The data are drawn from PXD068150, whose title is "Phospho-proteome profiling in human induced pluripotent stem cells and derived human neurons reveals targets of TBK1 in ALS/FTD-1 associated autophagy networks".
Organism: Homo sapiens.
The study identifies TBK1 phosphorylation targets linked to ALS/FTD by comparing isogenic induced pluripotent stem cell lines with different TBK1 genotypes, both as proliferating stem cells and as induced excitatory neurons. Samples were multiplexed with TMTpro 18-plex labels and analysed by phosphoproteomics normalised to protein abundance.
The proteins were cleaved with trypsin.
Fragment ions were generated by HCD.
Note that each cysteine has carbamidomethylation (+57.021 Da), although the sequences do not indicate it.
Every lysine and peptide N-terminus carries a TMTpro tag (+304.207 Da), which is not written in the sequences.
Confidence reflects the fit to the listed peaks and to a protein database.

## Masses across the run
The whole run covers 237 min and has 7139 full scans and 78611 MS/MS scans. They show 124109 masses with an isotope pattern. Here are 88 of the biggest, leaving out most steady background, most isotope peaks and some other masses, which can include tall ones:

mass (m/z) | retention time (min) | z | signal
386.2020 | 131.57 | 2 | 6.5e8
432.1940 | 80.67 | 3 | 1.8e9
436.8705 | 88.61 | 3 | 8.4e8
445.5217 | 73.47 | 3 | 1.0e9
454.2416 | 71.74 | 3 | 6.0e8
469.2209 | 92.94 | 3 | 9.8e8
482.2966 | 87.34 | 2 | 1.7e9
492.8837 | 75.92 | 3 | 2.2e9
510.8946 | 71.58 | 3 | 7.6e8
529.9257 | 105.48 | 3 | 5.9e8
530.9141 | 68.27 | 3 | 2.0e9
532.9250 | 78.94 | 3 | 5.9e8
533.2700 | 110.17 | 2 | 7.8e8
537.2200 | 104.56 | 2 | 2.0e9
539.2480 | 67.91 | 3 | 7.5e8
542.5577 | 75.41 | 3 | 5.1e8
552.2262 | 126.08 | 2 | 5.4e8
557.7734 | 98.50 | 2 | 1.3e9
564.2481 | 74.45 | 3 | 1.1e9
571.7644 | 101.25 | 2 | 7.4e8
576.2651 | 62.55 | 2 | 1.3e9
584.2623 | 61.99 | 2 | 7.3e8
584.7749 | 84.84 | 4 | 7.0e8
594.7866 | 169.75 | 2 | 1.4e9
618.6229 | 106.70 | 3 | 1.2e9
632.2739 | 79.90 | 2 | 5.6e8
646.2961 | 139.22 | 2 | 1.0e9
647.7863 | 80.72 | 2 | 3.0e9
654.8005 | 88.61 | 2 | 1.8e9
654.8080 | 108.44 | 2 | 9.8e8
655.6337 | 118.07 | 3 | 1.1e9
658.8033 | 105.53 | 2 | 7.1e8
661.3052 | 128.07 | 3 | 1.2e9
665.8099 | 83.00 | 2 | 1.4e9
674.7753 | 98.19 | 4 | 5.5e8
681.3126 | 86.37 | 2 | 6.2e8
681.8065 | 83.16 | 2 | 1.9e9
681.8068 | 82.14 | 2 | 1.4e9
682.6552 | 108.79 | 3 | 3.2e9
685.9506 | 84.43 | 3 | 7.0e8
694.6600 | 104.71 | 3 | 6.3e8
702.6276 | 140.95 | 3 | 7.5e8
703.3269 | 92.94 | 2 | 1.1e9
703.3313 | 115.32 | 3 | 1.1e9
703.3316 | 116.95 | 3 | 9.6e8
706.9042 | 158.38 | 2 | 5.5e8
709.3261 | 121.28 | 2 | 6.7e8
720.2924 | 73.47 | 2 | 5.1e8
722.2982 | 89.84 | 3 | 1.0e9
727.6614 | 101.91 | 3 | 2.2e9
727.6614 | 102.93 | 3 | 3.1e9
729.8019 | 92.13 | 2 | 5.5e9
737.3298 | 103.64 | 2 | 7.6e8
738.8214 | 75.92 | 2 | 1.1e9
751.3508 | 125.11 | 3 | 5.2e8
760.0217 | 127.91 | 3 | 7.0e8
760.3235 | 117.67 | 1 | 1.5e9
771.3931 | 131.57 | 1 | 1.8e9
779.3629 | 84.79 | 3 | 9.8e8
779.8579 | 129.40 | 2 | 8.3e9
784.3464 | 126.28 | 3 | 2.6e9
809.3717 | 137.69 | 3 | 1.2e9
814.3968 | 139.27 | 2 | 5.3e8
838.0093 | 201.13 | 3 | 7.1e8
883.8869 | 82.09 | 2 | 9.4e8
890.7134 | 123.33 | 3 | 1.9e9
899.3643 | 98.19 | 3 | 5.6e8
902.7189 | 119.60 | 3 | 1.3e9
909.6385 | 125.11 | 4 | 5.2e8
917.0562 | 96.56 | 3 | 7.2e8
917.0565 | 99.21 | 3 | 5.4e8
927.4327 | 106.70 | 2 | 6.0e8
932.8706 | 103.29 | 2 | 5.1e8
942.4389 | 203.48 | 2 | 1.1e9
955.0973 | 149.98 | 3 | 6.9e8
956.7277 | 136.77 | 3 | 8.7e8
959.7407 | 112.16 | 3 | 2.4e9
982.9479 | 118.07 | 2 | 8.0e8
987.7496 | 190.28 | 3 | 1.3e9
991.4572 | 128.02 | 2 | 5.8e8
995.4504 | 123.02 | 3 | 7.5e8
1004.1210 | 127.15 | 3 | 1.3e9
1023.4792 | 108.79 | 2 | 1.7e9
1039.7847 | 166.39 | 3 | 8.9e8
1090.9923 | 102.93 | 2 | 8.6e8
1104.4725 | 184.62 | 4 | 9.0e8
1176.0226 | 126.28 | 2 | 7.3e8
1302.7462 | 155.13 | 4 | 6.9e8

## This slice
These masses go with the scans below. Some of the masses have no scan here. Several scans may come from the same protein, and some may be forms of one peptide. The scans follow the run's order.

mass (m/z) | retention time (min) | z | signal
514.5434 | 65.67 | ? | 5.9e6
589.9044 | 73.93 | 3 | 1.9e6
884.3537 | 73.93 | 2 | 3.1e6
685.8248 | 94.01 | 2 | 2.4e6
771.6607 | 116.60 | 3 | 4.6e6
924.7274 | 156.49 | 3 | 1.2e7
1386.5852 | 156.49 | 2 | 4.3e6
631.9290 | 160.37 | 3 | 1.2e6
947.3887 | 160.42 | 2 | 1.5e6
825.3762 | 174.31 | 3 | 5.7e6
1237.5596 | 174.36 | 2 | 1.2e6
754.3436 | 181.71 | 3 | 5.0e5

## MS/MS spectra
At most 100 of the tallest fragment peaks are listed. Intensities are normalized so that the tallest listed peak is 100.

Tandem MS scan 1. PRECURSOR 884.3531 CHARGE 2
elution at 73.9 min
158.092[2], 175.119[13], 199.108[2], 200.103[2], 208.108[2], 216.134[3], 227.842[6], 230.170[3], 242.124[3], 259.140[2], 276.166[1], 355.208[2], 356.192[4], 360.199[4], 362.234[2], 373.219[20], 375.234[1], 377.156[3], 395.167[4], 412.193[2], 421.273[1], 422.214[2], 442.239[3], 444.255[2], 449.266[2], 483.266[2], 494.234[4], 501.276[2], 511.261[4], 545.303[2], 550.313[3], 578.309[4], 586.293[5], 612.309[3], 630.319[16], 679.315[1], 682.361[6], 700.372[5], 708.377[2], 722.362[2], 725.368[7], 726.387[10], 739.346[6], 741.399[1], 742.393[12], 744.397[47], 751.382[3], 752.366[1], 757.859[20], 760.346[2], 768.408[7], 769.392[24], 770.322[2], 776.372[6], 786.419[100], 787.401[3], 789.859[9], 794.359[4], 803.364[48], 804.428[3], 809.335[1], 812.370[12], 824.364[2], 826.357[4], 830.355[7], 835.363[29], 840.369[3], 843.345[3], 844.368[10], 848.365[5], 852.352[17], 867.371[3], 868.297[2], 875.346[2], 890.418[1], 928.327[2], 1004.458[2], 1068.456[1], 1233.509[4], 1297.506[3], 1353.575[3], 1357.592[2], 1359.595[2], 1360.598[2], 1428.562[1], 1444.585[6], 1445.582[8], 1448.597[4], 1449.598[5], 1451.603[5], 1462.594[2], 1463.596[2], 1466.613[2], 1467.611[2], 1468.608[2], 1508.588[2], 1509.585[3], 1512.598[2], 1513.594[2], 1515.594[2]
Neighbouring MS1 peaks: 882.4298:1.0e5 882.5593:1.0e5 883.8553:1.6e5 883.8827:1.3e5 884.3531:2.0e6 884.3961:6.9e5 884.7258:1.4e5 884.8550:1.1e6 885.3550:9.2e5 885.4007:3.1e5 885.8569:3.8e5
Likeliest peptide: GSEM(+15.99)DNNCS(+79.97)PTR
Assignment confidence: 0.99
Fragment matches: 158.092 y1-NH3, 175.119 y1, 259.140 y2-NH3, 276.166 y2, 355.208 y3-H2O, 356.192 y3-NH3, 362.234 b1, 373.219 y3, 421.273 a2, 442.239 y4-H3PO4, 449.266 b2, 550.313 a3, 578.309 b3, 776.372 b5-CH4SO, 830.355 y7-H3PO4, 835.363 precursor-H3PO4^2, 840.369 b5, 852.352 precursor-CH4SO^2, 875.346 precursor-H2O^2, 890.418 b6-CH4SO, 928.327 y7, 1004.458 b7-CH4SO, 1068.456 b7, 1297.506 b9-H3PO4

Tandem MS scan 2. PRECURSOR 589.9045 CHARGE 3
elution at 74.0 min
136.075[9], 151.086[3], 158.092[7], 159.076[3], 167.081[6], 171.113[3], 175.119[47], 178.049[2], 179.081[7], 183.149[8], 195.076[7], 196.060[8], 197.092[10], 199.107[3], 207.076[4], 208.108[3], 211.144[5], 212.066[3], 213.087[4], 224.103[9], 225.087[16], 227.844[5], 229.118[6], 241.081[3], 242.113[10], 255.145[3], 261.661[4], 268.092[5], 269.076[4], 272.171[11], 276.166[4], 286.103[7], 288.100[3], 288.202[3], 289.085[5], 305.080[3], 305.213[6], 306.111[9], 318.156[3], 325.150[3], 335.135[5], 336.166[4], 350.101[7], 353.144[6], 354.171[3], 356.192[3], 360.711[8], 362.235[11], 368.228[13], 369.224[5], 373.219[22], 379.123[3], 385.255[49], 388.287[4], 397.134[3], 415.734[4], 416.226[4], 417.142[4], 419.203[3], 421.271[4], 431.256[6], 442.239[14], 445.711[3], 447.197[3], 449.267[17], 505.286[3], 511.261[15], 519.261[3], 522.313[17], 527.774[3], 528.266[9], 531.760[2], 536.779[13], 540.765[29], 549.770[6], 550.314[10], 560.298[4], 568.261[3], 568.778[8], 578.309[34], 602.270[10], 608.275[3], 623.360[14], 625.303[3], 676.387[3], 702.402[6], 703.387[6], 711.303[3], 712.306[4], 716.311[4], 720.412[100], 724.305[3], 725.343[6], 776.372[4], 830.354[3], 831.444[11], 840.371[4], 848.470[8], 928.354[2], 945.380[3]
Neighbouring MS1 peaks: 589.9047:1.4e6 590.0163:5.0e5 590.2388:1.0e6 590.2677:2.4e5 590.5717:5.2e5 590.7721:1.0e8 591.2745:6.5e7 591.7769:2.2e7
The same neutral mass as scan 1, in a different charge state and at about the same time. Shared peaks include scan 1's b1, b2, b3, b5, y1, y2 and y3.
Likeliest peptide: GSEM(+15.99)DNNCS(+79.97)PTR
Assignment confidence: 0.99
Fragment matches: 158.092 y1-NH3, 175.119 y1, 276.166 y2, 305.213 intact tag, 356.192 y3-NH3, 362.235 b1, 373.219 y3, 421.271 a2, 431.256 b2-H2O, 442.239 y4-H3PO4, 449.267 b2, 550.314 a3, 560.298 b3-H2O, 578.309 b3, 602.270 y5-H3PO4, 716.311 y6-H3PO4, 725.343 b4, 776.372 b5-CH4SO, 830.354 y7-H3PO4, 840.371 b5, 945.380 y8-H3PO4

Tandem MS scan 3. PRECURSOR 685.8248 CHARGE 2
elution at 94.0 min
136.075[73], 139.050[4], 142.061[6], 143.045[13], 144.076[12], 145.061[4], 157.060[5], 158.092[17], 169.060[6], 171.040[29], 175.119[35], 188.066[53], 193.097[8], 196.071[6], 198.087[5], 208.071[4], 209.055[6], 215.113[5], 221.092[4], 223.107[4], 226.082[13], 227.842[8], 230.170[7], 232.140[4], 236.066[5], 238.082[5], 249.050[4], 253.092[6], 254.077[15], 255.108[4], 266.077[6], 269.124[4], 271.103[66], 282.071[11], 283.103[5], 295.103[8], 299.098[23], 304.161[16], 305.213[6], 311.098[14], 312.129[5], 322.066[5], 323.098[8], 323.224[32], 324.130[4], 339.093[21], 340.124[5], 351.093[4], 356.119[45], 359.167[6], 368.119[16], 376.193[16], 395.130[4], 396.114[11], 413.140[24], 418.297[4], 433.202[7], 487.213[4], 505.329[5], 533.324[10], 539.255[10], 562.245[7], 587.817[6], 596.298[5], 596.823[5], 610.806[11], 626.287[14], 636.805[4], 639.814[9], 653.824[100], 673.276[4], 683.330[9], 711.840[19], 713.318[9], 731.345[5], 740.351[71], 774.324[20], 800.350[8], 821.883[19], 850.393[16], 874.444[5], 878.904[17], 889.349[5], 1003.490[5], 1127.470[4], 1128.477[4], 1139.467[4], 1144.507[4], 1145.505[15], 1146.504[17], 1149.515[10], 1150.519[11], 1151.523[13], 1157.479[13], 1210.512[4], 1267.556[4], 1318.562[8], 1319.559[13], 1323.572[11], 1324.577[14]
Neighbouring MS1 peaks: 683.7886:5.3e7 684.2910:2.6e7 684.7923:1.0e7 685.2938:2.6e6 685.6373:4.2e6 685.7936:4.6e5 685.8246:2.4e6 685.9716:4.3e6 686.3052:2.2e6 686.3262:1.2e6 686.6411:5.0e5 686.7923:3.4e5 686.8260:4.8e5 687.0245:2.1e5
Likeliest peptide: LDM(+15.99)EEEER
Assignment confidence: 0.90
Fragment matches: 158.092 y1-NH3, 175.119 y1, 304.161 y2, 305.213 intact tag, 418.297 b1, 433.202 y3, 505.329 a2, 533.324 b2, 562.245 y4, 653.824 precursor-CH4SO^2, 673.276 y5-H2O, 774.324 y6-CH4SO, 874.444 b5-CH4SO, 889.349 y7-CH4SO, 1003.490 b6-CH4SO

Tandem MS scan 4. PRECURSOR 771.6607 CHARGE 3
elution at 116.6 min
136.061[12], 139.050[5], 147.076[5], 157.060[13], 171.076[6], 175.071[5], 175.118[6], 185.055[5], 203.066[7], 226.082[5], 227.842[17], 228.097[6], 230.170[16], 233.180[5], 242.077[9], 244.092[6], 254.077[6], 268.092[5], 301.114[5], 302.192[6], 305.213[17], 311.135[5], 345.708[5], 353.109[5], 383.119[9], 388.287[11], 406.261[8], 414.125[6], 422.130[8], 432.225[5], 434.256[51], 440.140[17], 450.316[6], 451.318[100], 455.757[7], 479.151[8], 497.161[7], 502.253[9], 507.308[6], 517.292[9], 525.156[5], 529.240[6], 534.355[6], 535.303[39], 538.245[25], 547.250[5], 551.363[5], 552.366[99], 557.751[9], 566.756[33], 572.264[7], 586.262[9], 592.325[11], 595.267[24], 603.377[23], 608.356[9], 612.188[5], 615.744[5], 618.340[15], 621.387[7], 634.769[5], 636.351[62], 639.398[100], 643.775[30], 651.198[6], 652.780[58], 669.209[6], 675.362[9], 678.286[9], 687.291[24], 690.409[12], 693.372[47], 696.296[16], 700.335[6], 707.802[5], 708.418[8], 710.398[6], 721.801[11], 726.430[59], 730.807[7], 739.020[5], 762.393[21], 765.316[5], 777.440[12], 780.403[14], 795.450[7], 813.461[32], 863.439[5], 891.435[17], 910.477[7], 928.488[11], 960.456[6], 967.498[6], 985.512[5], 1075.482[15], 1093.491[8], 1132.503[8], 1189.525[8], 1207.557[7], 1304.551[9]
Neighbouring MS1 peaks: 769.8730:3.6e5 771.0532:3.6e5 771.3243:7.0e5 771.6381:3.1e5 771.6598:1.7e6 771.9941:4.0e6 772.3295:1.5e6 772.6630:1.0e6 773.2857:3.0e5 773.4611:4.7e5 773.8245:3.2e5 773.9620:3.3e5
Likeliest peptide: ETTGS(+79.97)ES(+79.97)DGGDSSSTK
Assignment confidence: 0.65
Also possible: ETTGSES(+79.97)DGGDS(+79.97)SSTK, 0.30
Localization is not certain.
Fragment matches (first sequence): 147.076 internal-SS-CO, 157.060 internal-SS-H2O, 175.071 internal-SS, 185.055 internal-DS-H2O, 203.066 internal-DS, 305.213 intact tag, 406.261 a1, 434.256 b1, 451.318 y1, 507.308 a2, 517.292 b2-H2O, 534.355 y2-H2O, 535.303 b2, 552.366 y2, 608.356 a3, 618.340 b3-H2O, 621.387 y3-H2O, 636.351 b3, 639.398 y3, 675.362 b4-H2O, 693.372 b4, 708.418 y4-H2O, 726.430 y4, 762.393 b5-H3PO4, 795.450 y5-H2O, 813.461 y5, 891.435 b6-H3PO4, 910.477 y6-H2O, 928.488 y6, 967.498 y7-H2O, 985.512 y7

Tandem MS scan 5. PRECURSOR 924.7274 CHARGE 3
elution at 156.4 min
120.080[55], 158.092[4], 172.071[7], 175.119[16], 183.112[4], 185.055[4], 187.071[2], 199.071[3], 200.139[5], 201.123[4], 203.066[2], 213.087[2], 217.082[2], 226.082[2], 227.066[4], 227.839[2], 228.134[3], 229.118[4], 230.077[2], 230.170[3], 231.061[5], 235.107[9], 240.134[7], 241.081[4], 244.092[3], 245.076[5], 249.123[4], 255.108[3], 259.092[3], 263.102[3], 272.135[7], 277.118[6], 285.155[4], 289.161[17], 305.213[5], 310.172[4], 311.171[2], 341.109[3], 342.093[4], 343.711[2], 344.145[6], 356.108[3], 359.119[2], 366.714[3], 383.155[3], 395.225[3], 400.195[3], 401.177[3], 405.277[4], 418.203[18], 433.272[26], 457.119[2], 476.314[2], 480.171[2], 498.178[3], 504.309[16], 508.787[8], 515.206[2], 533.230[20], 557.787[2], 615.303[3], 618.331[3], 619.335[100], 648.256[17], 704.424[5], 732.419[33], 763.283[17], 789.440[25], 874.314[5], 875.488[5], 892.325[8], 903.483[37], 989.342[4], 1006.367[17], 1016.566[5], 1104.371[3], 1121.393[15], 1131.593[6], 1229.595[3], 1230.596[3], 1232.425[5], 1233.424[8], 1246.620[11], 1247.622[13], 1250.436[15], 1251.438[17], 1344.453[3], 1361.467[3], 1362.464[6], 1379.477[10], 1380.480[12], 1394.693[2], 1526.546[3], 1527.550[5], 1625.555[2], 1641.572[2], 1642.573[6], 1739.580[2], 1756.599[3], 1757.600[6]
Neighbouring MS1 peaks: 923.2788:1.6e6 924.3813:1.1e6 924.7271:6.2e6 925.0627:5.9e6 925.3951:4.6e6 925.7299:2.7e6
Likeliest peptide: QADIGNLDDFEEDNEDDDENR
Assignment confidence: 0.99
Fragment matches: 120.080 immonium F, 158.092 y1-NH3, 172.071 internal-GN, 175.119 y1, 187.071 internal-AD, 200.139 internal-NL-CO, 201.123 internal-DI-CO, 203.066 internal-DD-CO, 217.082 internal-ED-CO, 226.082 internal-NE-H2O, 227.066 internal-ED-H2O, 228.134 internal-NL, 229.118 internal-DI, 230.077 internal-DN, 231.061 internal-DD, 235.107 internal-DF-CO, 241.081 internal-EE-H2O, 244.092 internal-NE, 245.076 internal-ED, 249.123 internal-FE-CO, 259.092 internal-EE, 263.102 internal-DF, 272.135 y2-NH3, 277.118 internal-FE, 285.155 internal-IGN, 289.161 y2, 305.213 intact tag, 341.109 internal-EDN-H2O, 344.145 internal-LDD, 359.119 internal-EDN, 400.195 y3-H2O, 401.177 y3-NH3, 405.277 a1, 418.203 y3, 433.272 b1, 476.314 a2, 504.309 b2, 533.230 y4, 619.335 b3, 648.256 y5, 704.424 a4, 732.419 b4, 763.283 y6, 789.440 b5, 874.314 y7-H2O, 875.488 a6, 892.325 y7, 903.483 b6, 989.342 y8-NH3, 1006.367 y8, 1016.566 b7, 1104.371 y9-NH3, 1121.393 y9, 1131.593 b8, 1229.595 b9-NH3, 1230.596 b9-NH3+i, 1232.425 y10-H2O, 1233.424 y10-H2O+i, 1246.620 b9, 1247.622 b9+i, 1250.436 y10, 1251.438 y10+i, 1361.467 y11-H2O, 1362.464 y11-NH3, 1379.477 y11, 1380.480 y11+i, 1526.546 y12, 1641.572 y13, 1739.580 y14-NH3, 1756.599 y14

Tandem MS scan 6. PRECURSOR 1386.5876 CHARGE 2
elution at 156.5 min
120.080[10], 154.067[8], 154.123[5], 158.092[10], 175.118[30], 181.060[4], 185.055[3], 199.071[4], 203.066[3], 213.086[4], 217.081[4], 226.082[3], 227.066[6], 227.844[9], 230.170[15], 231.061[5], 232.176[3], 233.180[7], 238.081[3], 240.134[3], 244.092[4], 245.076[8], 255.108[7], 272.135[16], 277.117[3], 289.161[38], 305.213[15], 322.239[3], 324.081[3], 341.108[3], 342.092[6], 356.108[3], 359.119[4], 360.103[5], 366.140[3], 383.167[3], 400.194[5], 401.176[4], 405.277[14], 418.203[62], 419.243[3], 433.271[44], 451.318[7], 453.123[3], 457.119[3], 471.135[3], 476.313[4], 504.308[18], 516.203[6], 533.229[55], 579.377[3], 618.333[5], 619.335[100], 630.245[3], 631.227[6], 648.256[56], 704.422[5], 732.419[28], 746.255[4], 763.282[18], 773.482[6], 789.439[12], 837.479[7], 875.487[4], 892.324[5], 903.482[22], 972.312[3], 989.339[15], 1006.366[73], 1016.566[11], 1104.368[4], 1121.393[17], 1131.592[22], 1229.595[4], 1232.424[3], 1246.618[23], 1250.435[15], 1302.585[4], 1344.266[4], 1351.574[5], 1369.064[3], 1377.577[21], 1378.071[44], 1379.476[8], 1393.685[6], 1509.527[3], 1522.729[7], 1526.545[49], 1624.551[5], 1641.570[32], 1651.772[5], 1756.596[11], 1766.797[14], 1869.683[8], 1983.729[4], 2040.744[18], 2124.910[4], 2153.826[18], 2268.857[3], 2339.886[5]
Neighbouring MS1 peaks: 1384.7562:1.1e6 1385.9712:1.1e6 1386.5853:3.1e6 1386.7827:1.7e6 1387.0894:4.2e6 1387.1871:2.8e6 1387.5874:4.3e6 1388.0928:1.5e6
The same neutral mass as scan 5, in a different charge state and at about the same time. Shared peaks include scan 5's y7, y8, y9, y10, y11, y12, y13 and y14.
Likeliest peptide: QADIGNLDDFEEDNEDDDENR
Assignment confidence: 0.99
Fragment matches: 120.080 immonium F, 158.092 y1-NH3, 175.118 y1, 203.066 internal-DD-CO, 217.081 internal-ED-CO, 226.082 internal-NE-H2O, 227.066 internal-ED-H2O, 231.061 internal-DD, 244.092 internal-NE, 245.076 internal-ED, 272.135 y2-NH3, 277.117 internal-FE, 289.161 y2, 305.213 intact tag, 341.108 internal-EDN-H2O, 342.092 internal-EDD-H2O, 359.119 internal-EDN, 360.103 internal-EDD, 400.194 y3-H2O, 401.176 y3-NH3, 405.277 a1, 418.203 y3, 433.271 b1, 476.313 a2, 504.308 b2, 516.203 y4-NH3, 533.229 y4, 619.335 b3, 630.245 y5-H2O, 631.227 y5-NH3, 648.256 y5, 704.422 a4, 732.419 b4, 746.255 y6-NH3, 763.282 y6, 789.439 b5, 875.487 a6, 892.324 y7, 903.482 b6, 989.339 y8-NH3, 1006.366 y8, 1016.566 b7, 1104.368 y9-NH3, 1121.393 y9, 1131.592 b8, 1229.595 b9-NH3, 1232.424 y10-H2O, 1246.618 b9, 1250.435 y10, 1377.577 precursor-H2O^2, 1378.071 precursor-NH3^2, 1379.476 y11, 1393.685 b10, 1509.527 y12-NH3, 1522.729 b11, 1526.545 y12, 1624.551 y13-NH3, 1641.570 y13, 1651.772 b12, 1756.596 y14, 1766.797 b13, 1869.683 y15, 1983.729 y16, 2040.744 y17, 2124.910 b16, 2153.826 y18, 2268.857 y19, 2339.886 y20

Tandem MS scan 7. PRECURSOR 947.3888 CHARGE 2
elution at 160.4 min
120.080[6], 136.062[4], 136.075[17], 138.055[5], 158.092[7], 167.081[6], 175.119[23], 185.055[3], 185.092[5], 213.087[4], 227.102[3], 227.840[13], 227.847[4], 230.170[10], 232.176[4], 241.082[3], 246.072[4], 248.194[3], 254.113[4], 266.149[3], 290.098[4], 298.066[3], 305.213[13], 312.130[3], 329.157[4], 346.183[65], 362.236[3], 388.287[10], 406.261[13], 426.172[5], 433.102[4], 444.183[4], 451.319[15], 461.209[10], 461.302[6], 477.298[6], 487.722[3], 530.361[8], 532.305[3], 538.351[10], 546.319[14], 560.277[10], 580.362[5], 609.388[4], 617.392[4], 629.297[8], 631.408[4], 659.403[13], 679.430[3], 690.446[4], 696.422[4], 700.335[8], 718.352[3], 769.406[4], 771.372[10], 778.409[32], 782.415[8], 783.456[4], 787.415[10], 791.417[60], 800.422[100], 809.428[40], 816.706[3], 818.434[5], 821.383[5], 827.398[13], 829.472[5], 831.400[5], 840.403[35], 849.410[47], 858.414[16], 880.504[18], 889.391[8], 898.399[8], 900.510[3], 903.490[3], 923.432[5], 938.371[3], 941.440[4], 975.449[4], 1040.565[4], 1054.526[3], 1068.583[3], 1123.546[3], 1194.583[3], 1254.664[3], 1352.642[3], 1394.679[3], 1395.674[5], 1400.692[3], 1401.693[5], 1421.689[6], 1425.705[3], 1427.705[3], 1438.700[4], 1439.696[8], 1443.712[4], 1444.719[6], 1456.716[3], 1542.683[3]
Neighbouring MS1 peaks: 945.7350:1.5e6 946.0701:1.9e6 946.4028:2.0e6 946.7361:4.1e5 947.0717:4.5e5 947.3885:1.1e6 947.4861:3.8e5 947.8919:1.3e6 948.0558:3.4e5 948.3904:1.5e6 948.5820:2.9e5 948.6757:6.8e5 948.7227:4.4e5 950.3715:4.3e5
Likeliest peptide: TAS(+79.97)LT(+79.97)SAAS(+79.97)VDGNR
Assignment confidence: 0.70
Also possible: TAS(+79.97)LTS(+79.97)AAS(+79.97)VDGNR, 0.30
Localization is not certain.
Fragment matches (first sequence): 158.092 y1-NH3, 175.119 y1, 305.213 intact tag, 329.157 y3-NH3, 346.183 y3, 406.261 b1, 426.172 y8-H2O^2, 444.183 y4-NH3, 461.209 y4, 477.298 b2, 546.319 b3-H3PO4, 560.277 y5, 629.297 y6-H3PO4, 659.403 b4-H3PO4, 700.335 y7-H3PO4, 771.372 y8-H3PO4, 898.399 precursor-H3PO4^2

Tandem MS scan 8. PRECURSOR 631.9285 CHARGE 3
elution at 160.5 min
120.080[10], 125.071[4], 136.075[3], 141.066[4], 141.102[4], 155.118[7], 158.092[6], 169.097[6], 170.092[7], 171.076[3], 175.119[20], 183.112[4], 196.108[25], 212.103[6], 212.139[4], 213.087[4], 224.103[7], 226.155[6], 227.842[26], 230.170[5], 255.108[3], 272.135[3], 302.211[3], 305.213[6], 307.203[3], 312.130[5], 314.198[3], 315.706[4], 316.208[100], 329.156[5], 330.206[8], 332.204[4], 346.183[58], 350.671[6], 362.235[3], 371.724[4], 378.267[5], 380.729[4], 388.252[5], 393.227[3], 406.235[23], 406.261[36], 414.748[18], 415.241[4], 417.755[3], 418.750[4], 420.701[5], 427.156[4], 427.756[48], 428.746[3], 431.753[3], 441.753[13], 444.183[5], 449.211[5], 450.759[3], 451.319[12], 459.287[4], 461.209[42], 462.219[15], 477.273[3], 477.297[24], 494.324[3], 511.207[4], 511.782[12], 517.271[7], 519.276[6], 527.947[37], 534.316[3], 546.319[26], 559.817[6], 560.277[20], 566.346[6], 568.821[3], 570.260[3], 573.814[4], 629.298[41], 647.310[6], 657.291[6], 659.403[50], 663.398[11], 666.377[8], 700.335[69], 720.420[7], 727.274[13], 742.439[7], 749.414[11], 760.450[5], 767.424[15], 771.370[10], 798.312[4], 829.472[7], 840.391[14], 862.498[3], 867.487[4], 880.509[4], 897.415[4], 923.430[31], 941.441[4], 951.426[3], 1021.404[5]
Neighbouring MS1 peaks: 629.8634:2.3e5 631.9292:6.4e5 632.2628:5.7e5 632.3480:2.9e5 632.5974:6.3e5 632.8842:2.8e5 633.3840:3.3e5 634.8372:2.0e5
Likeliest peptide: TAS(+79.97)LTS(+79.97)AAS(+79.97)VDGNR
Assignment confidence: 0.95
Fragment matches: 158.092 y1-NH3, 175.119 y1, 272.135 y2-NH3, 305.213 intact tag, 329.156 y3-NH3, 346.183 y3, 350.671 y7-H3PO4^2, 378.267 a1, 406.261 b1, 444.183 y4-NH3, 459.287 b2-H2O, 461.209 y4, 477.297 b2, 546.319 b3-H3PO4, 560.277 y5, 629.298 y6-H3PO4, 659.403 b4-H3PO4, 700.335 y7-H3PO4, 727.274 y6, 760.450 b5-H3PO4, 771.370 y8-H3PO4, 798.312 y7

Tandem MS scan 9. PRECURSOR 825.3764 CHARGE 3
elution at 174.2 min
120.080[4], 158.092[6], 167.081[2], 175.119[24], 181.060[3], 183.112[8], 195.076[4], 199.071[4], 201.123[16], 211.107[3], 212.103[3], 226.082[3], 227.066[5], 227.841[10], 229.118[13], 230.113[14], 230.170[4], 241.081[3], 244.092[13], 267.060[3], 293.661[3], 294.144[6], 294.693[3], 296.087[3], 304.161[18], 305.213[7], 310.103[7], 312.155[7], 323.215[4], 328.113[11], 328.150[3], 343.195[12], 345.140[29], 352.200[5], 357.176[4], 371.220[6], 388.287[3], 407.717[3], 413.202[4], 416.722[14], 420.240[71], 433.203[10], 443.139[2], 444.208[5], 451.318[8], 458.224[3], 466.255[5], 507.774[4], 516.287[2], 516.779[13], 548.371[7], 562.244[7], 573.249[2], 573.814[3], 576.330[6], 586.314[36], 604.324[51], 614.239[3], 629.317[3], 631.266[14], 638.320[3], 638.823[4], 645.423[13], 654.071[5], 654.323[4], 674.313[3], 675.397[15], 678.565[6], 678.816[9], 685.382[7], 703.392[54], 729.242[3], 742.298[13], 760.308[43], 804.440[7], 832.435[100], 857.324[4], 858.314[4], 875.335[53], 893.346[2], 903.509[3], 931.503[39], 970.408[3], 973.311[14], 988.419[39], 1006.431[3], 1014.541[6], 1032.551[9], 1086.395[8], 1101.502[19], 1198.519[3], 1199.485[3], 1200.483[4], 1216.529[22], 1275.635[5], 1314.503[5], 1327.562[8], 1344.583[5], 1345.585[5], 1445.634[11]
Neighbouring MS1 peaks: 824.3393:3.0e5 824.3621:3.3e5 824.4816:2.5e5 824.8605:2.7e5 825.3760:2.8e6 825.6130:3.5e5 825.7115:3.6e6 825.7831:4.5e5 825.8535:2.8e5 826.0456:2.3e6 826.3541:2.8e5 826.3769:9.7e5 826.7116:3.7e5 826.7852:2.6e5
Likeliest peptide: DPSVEVTQDLIDES(+79.97)EEER
Assignment confidence: 0.99
Fragment matches: 158.092 y1-NH3, 175.119 y1, 183.112 internal-VT-H2O, 201.123 internal-VT, 211.107 internal-VE-H2O, 212.103 internal-TQ-H2O, 229.118 internal-VE, 230.113 internal-TQ, 244.092 internal-QD, 304.161 y2, 305.213 intact tag, 345.140 internal-TQD, 357.176 internal-QDL, 413.202 internal-PSVE, 420.240 b1, 433.203 y3, 444.208 internal-VTQD, 458.224 internal-EVTQ, 562.244 y4, 576.330 a3, 586.314 b3-H2O, 604.324 b3, 631.266 y5-H3PO4, 675.397 a4, 685.382 b4-H2O, 703.392 b4, 729.242 y5, 760.308 y6-H3PO4, 804.440 a5, 832.435 b5, 875.335 y7-H3PO4, 903.509 a6, 931.503 b6, 970.408 y16-H2O^2, 973.311 y7, 988.419 y8-H3PO4, 1014.541 b7-H2O, 1032.551 b7, 1086.395 y8, 1101.502 y9-H3PO4, 1199.485 y9, 1200.483 y9+i, 1216.529 y10-H3PO4, 1275.635 b9, 1314.503 y10, 1344.583 y11-H3PO4, 1345.585 y11-H3PO4+i, 1445.634 y12-H3PO4

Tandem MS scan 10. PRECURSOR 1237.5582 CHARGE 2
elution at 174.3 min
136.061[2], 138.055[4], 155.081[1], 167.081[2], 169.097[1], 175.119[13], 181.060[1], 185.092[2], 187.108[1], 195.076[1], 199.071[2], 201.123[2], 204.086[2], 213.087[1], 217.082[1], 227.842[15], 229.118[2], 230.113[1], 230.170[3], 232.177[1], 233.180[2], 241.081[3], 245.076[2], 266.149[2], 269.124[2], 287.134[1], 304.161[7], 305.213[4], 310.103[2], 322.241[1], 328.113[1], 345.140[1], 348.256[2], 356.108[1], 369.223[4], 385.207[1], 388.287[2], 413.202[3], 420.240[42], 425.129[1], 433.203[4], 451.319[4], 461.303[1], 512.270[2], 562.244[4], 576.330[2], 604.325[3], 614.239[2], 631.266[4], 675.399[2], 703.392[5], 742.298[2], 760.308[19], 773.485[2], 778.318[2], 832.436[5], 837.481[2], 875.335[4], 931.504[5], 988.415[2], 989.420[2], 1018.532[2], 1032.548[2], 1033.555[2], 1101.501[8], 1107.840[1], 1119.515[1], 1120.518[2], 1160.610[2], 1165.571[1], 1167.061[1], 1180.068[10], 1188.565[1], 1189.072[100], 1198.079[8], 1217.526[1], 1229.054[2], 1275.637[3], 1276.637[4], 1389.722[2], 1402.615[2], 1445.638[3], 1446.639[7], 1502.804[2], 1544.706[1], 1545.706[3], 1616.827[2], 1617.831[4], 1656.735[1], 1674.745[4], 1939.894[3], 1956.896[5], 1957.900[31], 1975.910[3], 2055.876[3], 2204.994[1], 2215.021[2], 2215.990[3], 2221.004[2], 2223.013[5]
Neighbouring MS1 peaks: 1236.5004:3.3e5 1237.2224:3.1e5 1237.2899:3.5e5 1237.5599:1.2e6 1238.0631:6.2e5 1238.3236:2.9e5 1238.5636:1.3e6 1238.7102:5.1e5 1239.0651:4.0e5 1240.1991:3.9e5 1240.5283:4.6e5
The same neutral mass as scan 9, in a different charge state and at about the same time. Recurring here: scan 9's b5, b6, b7, b9, y1, y2, y3 and y4.
Likeliest peptide: DPSVEVTQDLIDES(+79.97)EEER
Assignment confidence: 0.99
Fragment matches: 175.119 y1, 287.134 y2-NH3, 304.161 y2, 305.213 intact tag, 345.140 internal-TQD, 413.202 internal-PSVE, 420.240 b1, 433.203 y3, 512.270 internal-PSVEV, 562.244 y4, 576.330 a3, 604.325 b3, 631.266 y5-H3PO4, 675.399 a4, 703.392 b4, 760.308 y6-H3PO4, 832.436 b5, 875.335 y7-H3PO4, 931.504 b6, 988.415 y8-H3PO4, 989.420 y8-H3PO4+i, 1032.548 b7, 1033.555 b7+i, 1101.501 y9-H3PO4, 1160.610 b8, 1188.565 precursor-H3PO4^2, 1229.054 precursor-NH3^2, 1275.637 b9, 1276.637 b9+i, 1445.638 y12-H3PO4, 1544.706 y13-H3PO4, 1616.827 b12, 1956.896 y17-H3PO4

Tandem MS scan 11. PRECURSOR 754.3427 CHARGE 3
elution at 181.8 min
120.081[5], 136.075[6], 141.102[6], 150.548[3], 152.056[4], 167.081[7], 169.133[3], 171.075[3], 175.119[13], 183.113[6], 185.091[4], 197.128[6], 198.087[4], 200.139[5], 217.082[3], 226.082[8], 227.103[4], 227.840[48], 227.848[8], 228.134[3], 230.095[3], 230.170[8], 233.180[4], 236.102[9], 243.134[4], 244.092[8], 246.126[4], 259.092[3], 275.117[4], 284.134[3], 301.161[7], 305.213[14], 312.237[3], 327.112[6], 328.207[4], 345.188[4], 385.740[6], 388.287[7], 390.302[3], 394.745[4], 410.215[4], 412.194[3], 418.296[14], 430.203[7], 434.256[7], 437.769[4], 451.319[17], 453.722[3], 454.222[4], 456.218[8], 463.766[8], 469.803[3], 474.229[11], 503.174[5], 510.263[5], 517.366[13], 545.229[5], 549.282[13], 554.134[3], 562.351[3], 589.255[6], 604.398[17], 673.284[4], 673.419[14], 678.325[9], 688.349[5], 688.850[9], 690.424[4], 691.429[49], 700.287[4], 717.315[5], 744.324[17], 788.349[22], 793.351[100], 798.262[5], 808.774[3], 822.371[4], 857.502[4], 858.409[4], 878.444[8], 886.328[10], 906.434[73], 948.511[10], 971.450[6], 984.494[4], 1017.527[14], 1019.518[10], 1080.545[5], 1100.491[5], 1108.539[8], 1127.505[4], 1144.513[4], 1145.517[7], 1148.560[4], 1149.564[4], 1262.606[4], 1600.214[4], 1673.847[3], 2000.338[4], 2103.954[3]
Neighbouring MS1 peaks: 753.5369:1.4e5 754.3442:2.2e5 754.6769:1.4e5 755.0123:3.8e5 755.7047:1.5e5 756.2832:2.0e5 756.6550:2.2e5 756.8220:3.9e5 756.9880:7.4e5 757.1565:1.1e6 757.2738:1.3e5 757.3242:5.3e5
Likeliest peptide: EDEDLIENLAQDETS(+79.97)R
Assignment confidence: 0.65
Also possible: EDEDLIENLAQDET(+79.97)SR, 0.35
Localization is not certain.
Fragment matches (first sequence): 175.119 y1, 305.213 intact tag, 345.188 y3-H3PO4, 434.256 b1, 474.229 y4-H3PO4, 549.282 b2, 589.255 y5-H3PO4, 678.325 b3, 717.315 y6-H3PO4, 788.349 y7-H3PO4, 793.351 b4, 798.262 y6-NH3, 878.444 a5, 886.328 y7, 906.434 b5, 1019.518 b6, 1144.513 y10-H3PO4, 1148.560 b7, 1149.564 b7+i, 1262.606 b8

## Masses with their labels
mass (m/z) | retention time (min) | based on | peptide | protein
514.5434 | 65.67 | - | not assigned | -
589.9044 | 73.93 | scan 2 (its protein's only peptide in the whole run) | GSEM(+15.99)DNNCS(+79.97)PTR | MBD4 (rests on one peptide)
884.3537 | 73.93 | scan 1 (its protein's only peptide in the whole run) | GSEM(+15.99)DNNCS(+79.97)PTR | MBD4 (rests on one peptide)
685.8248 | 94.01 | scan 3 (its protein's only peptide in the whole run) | LDM(+15.99)EEEER | KIF3A (rests on one peptide)
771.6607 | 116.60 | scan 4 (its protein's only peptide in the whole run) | ETTGS(+79.97)ES(+79.97)DGGDSSSTK (site uncertain) | SH3KBP1 (rests on one peptide)
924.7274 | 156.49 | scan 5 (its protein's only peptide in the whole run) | QADIGNLDDFEEDNEDDDENR | EHBP1 (rests on one peptide)
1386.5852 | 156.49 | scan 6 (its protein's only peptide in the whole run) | QADIGNLDDFEEDNEDDDENR | EHBP1 (rests on one peptide)
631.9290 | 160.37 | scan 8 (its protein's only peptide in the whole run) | TAS(+79.97)LTS(+79.97)AAS(+79.97)VDGNR | NDRG2 (rests on one peptide)
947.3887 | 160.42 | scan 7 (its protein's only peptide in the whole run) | TAS(+79.97)LT(+79.97)SAAS(+79.97)VDGNR (site uncertain) | NDRG2 (rests on one peptide)
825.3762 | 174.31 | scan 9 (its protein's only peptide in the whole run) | DPSVEVTQDLIDES(+79.97)EEER | PPP4R3B (rests on one peptide)
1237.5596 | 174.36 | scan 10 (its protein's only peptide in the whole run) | DPSVEVTQDLIDES(+79.97)EEER | PPP4R3B (rests on one peptide)
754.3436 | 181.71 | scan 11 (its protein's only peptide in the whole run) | EDEDLIENLAQDETS(+79.97)R (site uncertain) | MDM4 (rests on one peptide)